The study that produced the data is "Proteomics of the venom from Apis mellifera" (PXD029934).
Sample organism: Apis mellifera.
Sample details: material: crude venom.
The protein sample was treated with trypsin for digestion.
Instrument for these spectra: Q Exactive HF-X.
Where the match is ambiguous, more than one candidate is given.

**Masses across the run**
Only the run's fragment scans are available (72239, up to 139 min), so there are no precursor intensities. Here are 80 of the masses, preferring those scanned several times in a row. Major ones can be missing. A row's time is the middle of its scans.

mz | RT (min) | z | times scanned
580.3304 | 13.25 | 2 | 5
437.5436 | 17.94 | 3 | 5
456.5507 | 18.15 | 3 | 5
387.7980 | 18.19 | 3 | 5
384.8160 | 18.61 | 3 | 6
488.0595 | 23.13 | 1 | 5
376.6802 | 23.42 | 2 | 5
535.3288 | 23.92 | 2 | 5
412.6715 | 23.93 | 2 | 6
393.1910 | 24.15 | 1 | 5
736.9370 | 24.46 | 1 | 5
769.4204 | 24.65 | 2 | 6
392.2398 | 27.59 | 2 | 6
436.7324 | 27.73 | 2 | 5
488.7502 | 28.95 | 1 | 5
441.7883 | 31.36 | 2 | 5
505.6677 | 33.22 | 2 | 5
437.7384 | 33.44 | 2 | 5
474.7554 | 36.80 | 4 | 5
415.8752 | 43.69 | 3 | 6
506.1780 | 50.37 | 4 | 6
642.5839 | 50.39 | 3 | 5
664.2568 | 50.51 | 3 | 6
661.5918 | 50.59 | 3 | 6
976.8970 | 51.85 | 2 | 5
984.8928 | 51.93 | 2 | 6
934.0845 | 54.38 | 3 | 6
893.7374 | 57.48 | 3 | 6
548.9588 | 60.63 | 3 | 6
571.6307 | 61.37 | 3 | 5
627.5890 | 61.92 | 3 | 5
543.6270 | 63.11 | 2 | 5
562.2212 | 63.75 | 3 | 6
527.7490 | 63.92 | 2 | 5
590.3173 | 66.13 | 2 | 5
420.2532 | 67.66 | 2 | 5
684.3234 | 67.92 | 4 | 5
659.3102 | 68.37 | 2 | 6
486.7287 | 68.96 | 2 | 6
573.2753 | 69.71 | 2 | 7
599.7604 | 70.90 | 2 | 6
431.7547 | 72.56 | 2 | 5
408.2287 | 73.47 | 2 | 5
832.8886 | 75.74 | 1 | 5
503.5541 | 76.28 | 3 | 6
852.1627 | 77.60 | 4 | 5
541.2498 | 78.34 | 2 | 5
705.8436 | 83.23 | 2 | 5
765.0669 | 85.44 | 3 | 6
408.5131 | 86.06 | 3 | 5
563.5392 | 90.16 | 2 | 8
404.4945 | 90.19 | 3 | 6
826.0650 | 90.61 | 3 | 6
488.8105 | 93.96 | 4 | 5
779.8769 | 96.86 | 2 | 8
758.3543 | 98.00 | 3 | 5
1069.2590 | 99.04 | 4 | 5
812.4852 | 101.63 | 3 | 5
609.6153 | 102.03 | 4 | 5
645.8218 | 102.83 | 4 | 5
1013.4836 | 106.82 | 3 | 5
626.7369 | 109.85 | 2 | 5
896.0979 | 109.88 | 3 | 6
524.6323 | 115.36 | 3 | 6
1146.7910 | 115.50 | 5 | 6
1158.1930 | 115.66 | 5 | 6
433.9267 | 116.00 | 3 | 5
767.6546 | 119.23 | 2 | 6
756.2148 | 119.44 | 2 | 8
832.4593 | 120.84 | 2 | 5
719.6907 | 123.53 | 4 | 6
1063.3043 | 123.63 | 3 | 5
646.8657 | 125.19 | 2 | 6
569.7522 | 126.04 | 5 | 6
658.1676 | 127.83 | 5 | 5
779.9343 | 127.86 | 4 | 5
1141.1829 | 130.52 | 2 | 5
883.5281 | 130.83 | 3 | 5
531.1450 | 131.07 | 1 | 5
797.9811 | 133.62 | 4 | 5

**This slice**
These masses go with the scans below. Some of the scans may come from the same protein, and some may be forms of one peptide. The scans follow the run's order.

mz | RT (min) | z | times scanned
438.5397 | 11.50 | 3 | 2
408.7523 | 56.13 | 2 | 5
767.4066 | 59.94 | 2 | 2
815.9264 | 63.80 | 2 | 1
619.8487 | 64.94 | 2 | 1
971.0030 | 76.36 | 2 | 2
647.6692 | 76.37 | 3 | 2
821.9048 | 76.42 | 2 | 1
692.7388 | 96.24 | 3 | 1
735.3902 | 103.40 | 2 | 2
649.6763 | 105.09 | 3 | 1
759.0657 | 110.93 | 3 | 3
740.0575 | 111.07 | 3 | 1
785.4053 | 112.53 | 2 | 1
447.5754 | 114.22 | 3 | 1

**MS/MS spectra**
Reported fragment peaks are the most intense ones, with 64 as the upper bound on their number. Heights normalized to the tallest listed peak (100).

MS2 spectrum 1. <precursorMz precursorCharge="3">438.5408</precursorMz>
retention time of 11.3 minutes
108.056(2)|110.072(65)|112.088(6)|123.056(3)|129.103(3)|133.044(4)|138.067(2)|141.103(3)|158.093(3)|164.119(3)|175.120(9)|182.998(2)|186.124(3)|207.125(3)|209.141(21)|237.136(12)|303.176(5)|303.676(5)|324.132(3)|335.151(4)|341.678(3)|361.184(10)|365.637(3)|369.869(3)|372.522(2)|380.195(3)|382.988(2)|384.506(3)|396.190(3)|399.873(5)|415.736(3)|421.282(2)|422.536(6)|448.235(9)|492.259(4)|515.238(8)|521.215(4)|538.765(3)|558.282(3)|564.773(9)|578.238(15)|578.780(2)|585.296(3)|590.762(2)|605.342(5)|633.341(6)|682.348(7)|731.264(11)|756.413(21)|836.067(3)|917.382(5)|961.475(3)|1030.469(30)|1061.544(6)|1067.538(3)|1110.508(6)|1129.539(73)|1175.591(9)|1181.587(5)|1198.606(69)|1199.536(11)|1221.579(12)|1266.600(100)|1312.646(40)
Assignments: none
Peptide call: unknown

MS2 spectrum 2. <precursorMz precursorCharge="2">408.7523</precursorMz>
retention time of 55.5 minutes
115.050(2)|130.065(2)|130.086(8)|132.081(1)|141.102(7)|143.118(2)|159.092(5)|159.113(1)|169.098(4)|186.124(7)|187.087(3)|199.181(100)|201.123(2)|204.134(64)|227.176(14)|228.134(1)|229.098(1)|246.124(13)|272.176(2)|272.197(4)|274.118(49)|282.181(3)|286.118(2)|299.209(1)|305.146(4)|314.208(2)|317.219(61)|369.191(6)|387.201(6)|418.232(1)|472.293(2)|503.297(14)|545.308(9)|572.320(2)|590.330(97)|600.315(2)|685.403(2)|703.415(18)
Assignments:
y2: 204.13
y6: 703.42
b2: 299.21
y1-NH3: 130.09
y2-H2O: 186.12
y6-H2O: 685.40
b2-NH3: 282.18
Peptide call: LK(+57.02)AKDGK
Chance of being right: 0.50
Next best: LLSASLGR, probability 0.10
Different peptides fit this precursor.

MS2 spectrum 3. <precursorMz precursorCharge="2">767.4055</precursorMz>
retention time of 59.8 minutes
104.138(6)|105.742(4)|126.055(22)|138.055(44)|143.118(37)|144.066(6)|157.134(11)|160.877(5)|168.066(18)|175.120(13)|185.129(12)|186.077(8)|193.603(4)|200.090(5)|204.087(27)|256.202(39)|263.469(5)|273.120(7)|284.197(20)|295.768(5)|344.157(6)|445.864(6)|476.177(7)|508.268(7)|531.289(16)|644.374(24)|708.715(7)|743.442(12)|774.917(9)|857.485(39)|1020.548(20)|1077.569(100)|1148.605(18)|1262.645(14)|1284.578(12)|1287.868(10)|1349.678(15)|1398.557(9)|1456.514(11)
Assignments:
y1: 175.12
y4: 531.29
y5: 644.37
y6: 743.44
y7: 857.49
y8: 1020.55
y9: 1077.57
y10: 1148.61
y11: 1262.65
y12: 1349.68
b2: 185.13
a2: 157.13
internal-ASN: 273.12
internal-ASNA: 344.16
Peptide call: LASNAGYNVIEQVR
Chance of being right: 0.99

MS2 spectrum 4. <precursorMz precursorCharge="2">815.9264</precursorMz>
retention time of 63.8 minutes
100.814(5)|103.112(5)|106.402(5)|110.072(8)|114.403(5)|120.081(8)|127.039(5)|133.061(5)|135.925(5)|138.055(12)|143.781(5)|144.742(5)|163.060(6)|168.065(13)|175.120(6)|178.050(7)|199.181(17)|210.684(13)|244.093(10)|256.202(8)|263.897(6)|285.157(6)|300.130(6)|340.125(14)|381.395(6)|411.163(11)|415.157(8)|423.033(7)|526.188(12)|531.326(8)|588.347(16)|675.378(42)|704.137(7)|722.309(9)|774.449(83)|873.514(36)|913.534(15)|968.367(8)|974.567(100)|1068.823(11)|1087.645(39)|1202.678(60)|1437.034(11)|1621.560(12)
Assignments:
y1: 175.12
y5: 531.33
y6: 588.35
y7: 675.38
y8: 774.45
y9: 873.51
y10: 974.57
y11: 1087.65
y12: 1202.68
b2: 244.09
b3-H2O: 340.13
b4-H2O: 411.16
b5-H2O: 526.19
internal-NNA: 300.13
internal-NNAD: 415.16
Peptide call: ENNADLTVVSGGSVLR
Chance of being right: 0.99

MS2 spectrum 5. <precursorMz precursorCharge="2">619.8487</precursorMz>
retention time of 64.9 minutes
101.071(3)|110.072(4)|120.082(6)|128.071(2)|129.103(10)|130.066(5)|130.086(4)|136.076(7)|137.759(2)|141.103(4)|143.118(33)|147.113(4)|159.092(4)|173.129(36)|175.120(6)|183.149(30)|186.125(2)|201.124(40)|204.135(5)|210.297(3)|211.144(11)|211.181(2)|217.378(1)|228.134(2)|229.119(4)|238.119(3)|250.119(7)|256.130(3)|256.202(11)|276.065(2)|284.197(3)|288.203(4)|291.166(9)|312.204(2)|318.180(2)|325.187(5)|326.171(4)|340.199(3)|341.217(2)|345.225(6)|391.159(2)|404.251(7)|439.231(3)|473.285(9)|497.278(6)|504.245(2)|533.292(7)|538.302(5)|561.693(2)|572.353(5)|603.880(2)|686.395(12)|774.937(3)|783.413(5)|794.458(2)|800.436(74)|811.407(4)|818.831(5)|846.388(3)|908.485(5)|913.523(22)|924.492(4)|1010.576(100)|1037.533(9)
Assignments:
y1: 175.12
y2: 288.20
y3: 345.23
y4: 473.29
y5: 572.35
y6: 686.40
y7: 800.44
y8: 913.52
y9: 1010.58
b2: 229.12
b3: 326.17
y7-NH3: 783.41
y9-NH3 2+: 497.28
a2: 201.12
internal-LP-CO: 183.15
internal-LP: 211.14
internal-IN: 228.13
internal-PIN: 325.19
internal-PINN: 439.23
internal-PINNV: 538.30
imm(Q): 101.07
Peptide call: DLPINNVQGLR
Chance of being right: 0.99

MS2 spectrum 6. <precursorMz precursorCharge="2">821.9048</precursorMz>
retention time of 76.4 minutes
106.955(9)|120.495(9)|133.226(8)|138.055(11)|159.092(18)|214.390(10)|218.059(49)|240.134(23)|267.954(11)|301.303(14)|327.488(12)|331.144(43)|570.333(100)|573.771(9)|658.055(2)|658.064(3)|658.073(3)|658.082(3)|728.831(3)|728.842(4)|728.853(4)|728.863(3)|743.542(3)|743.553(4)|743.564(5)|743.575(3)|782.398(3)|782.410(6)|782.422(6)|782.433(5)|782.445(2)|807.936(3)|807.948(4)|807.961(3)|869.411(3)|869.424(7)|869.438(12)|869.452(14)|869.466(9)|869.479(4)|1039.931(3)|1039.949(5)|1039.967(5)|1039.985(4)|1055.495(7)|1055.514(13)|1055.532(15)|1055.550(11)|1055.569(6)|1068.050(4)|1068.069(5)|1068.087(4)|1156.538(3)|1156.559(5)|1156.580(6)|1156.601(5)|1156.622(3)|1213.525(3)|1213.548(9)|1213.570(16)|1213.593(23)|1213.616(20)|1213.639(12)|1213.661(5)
Assignments:
y5: 570.33
y7: 782.41
y8: 869.45
y9: 1055.53
y10: 1156.58
y11: 1213.59
b2: 218.06
b3: 331.14
imm(W): 159.09
Peptide call: GC(+57.02)LVGTWSPDPAINR
Chance of being right: 0.99

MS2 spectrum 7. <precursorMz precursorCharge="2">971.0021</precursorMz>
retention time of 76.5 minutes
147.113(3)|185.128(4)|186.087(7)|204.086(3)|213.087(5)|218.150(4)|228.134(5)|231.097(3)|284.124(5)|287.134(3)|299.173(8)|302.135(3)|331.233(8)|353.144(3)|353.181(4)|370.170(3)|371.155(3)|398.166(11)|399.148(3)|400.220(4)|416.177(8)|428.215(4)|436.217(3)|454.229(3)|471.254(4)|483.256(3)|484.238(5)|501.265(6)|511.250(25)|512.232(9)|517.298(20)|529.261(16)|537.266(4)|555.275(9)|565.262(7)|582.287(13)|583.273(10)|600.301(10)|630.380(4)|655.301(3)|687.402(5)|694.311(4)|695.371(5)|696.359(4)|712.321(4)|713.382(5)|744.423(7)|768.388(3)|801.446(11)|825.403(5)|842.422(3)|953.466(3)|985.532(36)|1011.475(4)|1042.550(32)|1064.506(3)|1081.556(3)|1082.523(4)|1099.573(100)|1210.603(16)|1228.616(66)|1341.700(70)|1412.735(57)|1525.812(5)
Assignments:
y1: 147.11
y2: 218.15
y3: 331.23
y5: 517.30
y6: 630.38
y7: 687.40
y8: 744.42
y9: 801.45
y11: 985.53
y12: 1042.55
y13: 1099.57
y14: 1228.62
y15: 1341.70
y16: 1412.74
y17: 1525.81
b2: 231.10
b3: 302.14
b4: 416.18
b5: 529.26
b6: 600.30
b7: 713.38
b8: 842.42
y13-H2O: 1081.56
y14-H2O: 1210.60
b2-H2O: 213.09
b3-H2O: 284.12
b4-H2O: 398.17
b4-NH3: 399.15
b5-H2O: 511.25
b5-NH3: 512.23
b6-H2O: 582.29
b6-NH3: 583.27
b7-H2O: 695.37
b7-NH3: 696.36
b8-NH3: 825.40
a5: 501.27
internal-LA: 185.13
internal-AN: 186.09
internal-NL: 228.13
internal-TAN: 287.13
internal-ANL: 299.17
internal-TANL: 400.22
Peptide call: ETANLALEGGPSGGGIGELAK
Chance of being right: 0.75

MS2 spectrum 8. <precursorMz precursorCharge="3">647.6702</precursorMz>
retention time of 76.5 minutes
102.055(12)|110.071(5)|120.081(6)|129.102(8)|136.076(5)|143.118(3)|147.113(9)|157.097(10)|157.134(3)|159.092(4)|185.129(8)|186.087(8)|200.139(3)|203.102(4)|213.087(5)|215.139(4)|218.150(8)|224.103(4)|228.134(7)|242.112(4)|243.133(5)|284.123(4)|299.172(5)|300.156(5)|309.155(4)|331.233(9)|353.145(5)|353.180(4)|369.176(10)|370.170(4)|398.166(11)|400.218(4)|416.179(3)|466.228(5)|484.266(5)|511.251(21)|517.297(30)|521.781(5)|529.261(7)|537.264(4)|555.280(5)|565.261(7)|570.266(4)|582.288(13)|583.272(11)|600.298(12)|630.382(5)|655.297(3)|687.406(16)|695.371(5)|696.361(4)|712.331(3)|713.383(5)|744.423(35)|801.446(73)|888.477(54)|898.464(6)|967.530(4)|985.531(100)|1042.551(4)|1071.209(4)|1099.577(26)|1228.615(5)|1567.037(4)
Assignments:
y1: 147.11
y2: 218.15
y3: 331.23
y5: 517.30
y6: 630.38
y7: 687.41
y8: 744.42
y9: 801.45
y10: 888.48
y11: 985.53
y12: 1042.55
y12 2+: 521.78
y13: 1099.58
y14: 1228.62
b4: 416.18
b5: 529.26
b6: 600.30
b7: 713.38
y1-H2O: 129.10
y2-H2O: 200.14
y11-H2O 2+: 484.27
b2-H2O: 213.09
b3-H2O: 284.12
b4-H2O: 398.17
b5-H2O: 511.25
b6-H2O: 582.29
b6-NH3: 583.27
b7-H2O: 695.37
b7-NH3: 696.36
a1: 102.06
a2: 203.10
internal-LA-CO: 157.13
internal-LA: 185.13
internal-AN: 186.09
internal-LE-CO: 215.14
internal-GPS-H2O: 224.10
internal-NL: 228.13
internal-GPS: 242.11
internal-LE: 243.13
internal-ANL: 299.17
internal-LEG: 300.16
internal-TANL: 400.22
Peptide call: ETANLALEGGPSGGGIGELAK
Chance of being right: 0.75

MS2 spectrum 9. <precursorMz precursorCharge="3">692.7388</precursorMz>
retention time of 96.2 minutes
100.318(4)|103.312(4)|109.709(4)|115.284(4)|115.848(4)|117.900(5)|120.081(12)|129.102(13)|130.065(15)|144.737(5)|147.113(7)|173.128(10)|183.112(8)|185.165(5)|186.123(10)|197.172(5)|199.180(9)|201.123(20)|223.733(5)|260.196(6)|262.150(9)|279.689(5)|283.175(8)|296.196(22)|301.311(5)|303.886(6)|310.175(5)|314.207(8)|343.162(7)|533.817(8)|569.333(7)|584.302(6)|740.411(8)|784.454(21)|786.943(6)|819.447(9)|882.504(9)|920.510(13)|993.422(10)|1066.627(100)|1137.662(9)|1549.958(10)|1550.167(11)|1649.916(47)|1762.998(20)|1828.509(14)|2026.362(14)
Assignments:
y1: 147.11
y2: 260.20
y7: 784.45
y10: 1066.63
y10 2+: 533.82
y11: 1137.66
y11 2+: 569.33
y14 2+: 740.41
y16: 1649.92
y17: 1763.00
b2: 201.12
b3: 314.21
y1-H2O: 129.10
b2-H2O: 183.11
b3-H2O: 296.20
a2: 173.13
internal-GK: 186.12
internal-PGK: 283.18
internal-LND: 343.16
Peptide call: ISLLGLNDLAPGKPVQAEIK
Chance of being right: 0.90

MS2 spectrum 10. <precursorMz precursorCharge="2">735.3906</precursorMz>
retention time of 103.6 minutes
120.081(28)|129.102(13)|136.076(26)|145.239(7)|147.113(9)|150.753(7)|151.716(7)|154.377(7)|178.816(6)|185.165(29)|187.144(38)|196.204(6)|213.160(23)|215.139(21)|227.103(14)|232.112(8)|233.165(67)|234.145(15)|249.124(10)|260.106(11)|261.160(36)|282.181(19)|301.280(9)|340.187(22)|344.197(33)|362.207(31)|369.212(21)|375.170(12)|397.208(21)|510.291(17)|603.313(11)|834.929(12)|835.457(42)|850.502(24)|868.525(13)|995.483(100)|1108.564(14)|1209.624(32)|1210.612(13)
Assignments:
y1: 147.11
y2: 234.15
y3: 397.21
y4: 510.29
y7: 835.46
y8: 995.48
y9: 1108.56
y10: 1209.62
b2: 261.16
b3: 362.21
y1-H2O: 129.10
b3-H2O: 344.20
a2: 233.17
internal-TI-CO: 187.14
internal-TI: 215.14
internal-PE: 227.10
internal-C(+57.02)V-CO: 232.11
internal-FT: 249.12
internal-C(+57.02)V: 260.11
internal-PEI: 340.19
internal-TIC(+57.02): 375.17
imm(F): 120.08
imm(Y): 136.08
Peptide call: IFTIC(+57.02)VPEIYSK
Chance of being right: 0.99

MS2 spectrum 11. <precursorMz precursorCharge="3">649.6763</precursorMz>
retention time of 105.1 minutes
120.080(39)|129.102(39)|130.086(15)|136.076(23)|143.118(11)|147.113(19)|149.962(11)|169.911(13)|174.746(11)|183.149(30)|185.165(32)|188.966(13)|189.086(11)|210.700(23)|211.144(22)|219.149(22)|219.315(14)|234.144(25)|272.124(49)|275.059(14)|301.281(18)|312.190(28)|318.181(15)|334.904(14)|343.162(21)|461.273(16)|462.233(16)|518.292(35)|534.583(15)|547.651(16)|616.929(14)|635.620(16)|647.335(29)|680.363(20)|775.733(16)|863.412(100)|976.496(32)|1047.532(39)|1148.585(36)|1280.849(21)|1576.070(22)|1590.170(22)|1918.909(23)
Assignments:
y1: 147.11
y2: 234.14
y4: 461.27
y5: 518.29
y6: 647.34
y8: 863.41
y9: 976.50
y10: 1047.53
y11: 1148.59
b3: 272.12
b4: 343.16
y1-H2O: 129.10
y1-NH3: 130.09
internal-PL-CO: 183.15
internal-PL: 211.14
internal-PLT: 312.19
internal-VAF: 318.18
imm(F): 120.08
Peptide call: GDVAFVPLTALSEEGVQSK
Chance of being right: 0.99

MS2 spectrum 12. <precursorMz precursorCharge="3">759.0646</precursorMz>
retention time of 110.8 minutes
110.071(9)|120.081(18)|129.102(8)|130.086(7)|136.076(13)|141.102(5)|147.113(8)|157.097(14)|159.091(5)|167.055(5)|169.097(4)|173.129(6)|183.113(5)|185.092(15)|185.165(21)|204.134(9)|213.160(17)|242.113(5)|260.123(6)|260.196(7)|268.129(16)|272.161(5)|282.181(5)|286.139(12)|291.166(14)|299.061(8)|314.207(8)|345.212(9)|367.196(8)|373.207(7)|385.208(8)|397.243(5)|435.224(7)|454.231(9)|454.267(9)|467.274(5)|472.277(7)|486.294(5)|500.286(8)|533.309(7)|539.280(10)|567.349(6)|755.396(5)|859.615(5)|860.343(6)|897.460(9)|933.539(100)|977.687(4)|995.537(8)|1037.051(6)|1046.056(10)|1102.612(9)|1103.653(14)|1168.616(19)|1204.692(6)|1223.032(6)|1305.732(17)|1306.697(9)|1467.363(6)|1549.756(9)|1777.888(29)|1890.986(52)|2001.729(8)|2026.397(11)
Assignments: none
Peptide call: unidentified

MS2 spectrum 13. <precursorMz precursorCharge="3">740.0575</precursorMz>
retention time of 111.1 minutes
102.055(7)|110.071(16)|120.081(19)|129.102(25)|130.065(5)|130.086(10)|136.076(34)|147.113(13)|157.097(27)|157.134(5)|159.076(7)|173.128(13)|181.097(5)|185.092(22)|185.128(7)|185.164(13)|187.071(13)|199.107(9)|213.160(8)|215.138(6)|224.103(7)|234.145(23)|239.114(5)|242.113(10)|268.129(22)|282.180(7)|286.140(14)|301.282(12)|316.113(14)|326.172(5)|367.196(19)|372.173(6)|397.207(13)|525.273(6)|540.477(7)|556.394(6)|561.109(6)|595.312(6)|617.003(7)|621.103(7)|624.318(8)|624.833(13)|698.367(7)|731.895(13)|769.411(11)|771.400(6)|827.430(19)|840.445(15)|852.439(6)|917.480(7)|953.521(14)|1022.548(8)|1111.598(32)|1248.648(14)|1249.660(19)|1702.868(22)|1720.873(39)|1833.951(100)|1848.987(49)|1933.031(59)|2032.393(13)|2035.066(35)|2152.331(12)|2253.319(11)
Assignments:
y1: 147.11
y2: 234.15
y3: 397.21
y3 2+: 199.11
y6: 698.37
y7: 769.41
y8: 840.45
y9: 953.52
y11: 1111.60
y12: 1248.65
y12 2+: 624.83
y14 2+: 731.90
y16: 1720.87
y17: 1833.95
y17 2+: 917.48
y18: 1933.03
b2: 185.09
b3: 286.14
y1-H2O: 129.10
y1-NH3: 130.09
y16-H2O: 1702.87
b3-H2O: 268.13
b4-H2O: 367.20
b12-H2O 2+: 624.32
a2: 157.10
internal-LA-CO: 157.13
internal-GT: 159.08
internal-LA: 185.13
internal-VL-CO: 185.16
internal-VL: 213.16
internal-LT: 215.14
internal-TH: 239.11
imm(E): 102.06
imm(H): 110.07
imm(Y): 136.08
y12 iso1: 1249.66
Peptide call: SPTVLEELTHGTLAASTLYSK
Chance of being right: 0.99

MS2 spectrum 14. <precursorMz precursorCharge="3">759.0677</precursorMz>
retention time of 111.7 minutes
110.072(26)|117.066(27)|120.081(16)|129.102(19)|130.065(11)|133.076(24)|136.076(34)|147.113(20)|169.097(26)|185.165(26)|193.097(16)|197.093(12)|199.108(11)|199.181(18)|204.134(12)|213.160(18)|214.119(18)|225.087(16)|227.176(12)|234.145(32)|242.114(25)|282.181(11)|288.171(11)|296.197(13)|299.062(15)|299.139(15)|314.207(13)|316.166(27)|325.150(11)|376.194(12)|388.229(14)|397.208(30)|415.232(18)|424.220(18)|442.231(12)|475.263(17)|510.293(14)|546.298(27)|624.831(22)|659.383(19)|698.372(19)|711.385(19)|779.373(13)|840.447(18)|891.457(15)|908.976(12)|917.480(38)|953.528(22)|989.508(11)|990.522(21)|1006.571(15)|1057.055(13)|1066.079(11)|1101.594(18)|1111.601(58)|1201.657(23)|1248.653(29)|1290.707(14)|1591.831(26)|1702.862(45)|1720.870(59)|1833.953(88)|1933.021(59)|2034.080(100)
Against scan 13, this peptide measures about 57.03 Da heavier. Shared peaks include scan 13's y9, y11, y12, y12 2+, y16, y17, y17 2+ and y18.
Assignments:
y1: 147.11
y2: 234.15
y3: 397.21
y3 2+: 199.11
y4: 510.29
y6: 698.37
y8: 840.45
y9: 953.53
y11: 1111.60
y12: 1248.65
y12 2+: 624.83
y15: 1591.83
y16: 1720.87
y17: 1833.95
y17 2+: 917.48
y18: 1933.02
y19: 2034.08
y20 2+: 1066.08
b2: 242.11
b4: 442.23
y1-H2O: 129.10
y16-H2O: 1702.86
y17-NH3 2+: 908.98
y20-H2O 2+: 1057.06
b3-H2O: 325.15
b4-H2O: 424.22
a1: 117.07
a2: 214.12
internal-VL-CO: 185.17
internal-VL: 213.16
internal-TVL-H2O: 296.20
internal-TVL: 314.21
imm(H): 110.07
imm(Y): 136.08
Peptide call: (+57.02)-SPTVLEELTHGTLAASTLYSK
Chance of being right: 0.75

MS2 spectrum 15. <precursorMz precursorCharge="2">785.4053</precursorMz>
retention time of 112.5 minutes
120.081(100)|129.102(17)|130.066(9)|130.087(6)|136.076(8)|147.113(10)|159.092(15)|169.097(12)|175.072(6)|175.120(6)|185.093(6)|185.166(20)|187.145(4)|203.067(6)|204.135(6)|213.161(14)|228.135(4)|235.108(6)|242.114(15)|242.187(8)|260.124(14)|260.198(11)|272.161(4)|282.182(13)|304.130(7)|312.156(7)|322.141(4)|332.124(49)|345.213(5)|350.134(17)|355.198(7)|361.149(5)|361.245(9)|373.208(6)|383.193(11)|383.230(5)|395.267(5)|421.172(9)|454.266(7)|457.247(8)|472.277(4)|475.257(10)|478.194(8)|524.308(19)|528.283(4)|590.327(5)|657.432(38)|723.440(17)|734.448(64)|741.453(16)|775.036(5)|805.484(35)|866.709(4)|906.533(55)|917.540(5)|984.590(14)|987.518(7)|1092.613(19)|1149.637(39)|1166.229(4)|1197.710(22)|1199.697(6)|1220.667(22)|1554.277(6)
Assignments:
y1: 147.11
y2: 260.20
y3: 361.25
y4: 524.31
y6: 734.45
y7: 805.48
y8: 906.53
y9: 1092.61
y10: 1149.64
y11: 1220.67
b2: 203.07
b3: 350.13
b4: 421.17
b5: 478.19
y1-H2O: 129.10
y1-NH3: 130.09
y2-H2O: 242.19
b3-H2O: 332.12
a2: 175.07
a3: 322.14
internal-AP: 169.10
internal-SF: 235.11
internal-API: 282.18
internal-TAPI: 383.23
internal-PIYT: 475.26
imm(F): 120.08
imm(Y): 136.08
imm(W): 159.09
Peptide call: DSFAGWTAPIYTLK
Chance of being right: 0.99

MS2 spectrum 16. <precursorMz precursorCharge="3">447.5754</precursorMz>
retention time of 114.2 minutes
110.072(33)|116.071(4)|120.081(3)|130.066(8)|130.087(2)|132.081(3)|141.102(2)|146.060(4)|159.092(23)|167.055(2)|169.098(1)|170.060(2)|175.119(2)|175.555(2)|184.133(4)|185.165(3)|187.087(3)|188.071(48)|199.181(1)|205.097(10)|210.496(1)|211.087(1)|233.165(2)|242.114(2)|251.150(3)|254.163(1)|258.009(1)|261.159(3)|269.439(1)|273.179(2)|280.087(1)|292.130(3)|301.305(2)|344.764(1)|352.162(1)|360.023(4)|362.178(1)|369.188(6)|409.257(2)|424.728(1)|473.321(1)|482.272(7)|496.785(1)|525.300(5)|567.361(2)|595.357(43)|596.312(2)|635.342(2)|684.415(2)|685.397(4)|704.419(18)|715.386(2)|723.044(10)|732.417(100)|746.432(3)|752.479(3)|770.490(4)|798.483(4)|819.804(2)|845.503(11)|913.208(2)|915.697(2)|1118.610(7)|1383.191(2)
Assignments:
y1: 205.10
y2: 292.13
b2: 254.16
b3: 369.19
b4: 482.27
b5: 595.36
b6: 732.42
b7: 845.50
b8 2+: 496.79
b9 2+: 525.30
y1-H2O: 187.09
b3-NH3: 352.16
b6-NH3: 715.39
b10-H2O: 1118.61
a5: 567.36
a6: 704.42
internal-LF-CO: 233.17
internal-LH: 251.15
internal-LF: 261.16
imm(H): 110.07
imm(F): 120.08
imm(W): 159.09
Peptide call: RPDLLHLFGSW
Chance of being right: 0.99

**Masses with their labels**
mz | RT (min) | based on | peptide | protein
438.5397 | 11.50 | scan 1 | no label | -
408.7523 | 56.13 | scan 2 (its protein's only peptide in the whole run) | LK(+57.02)AKDGK (uncertain) | Aconitate hydratase, mitochondrial (A0A7M7R2P2), if the peptide is right (rests on one peptide)
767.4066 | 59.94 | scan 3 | LASNAGYNVIEQVR | Tsf1
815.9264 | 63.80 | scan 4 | ENNADLTVVSGGSVLR | Tsf1
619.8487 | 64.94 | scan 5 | DLPINNVQGLR | Tsf1
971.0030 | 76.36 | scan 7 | ETANLALEGGPSGGGIGELAK (uncertain) | -
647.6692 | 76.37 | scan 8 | ETANLALEGGPSGGGIGELAK (uncertain) | -
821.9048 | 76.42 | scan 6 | GC(+57.02)LVGTWSPDPAINR | Tsf1
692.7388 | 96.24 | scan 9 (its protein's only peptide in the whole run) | ISLLGLNDLAPGKPVQAEIK | Aconitate hydratase, mitochondrial (A0A7M7R2P2) (rests on one peptide)
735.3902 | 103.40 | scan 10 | IFTIC(+57.02)VPEIYSK | Tsf1
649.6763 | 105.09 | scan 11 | GDVAFVPLTALSEEGVQSK | Tsf1
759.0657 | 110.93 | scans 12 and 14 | (+57.02)-SPTVLEELTHGTLAASTLYSK (uncertain) | Tsf1, if the peptide is right
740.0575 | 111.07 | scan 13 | SPTVLEELTHGTLAASTLYSK | Tsf1
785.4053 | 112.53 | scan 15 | DSFAGWTAPIYTLK | Tsf1
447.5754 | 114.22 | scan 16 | RPDLLHLFGSW | Tsf1

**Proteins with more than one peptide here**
- Scans 3, 4, 5, 6, 10, 11, 13, 15 and 16: 9 peptides of Transferrin (Tsf1, Q86PH6). These scans cover residues 33-44, 99-112, 132-142, 195-209, 432-447, 502-515, 588-606 and 643-674 of its 712 residues. Scan 14 may belong here too.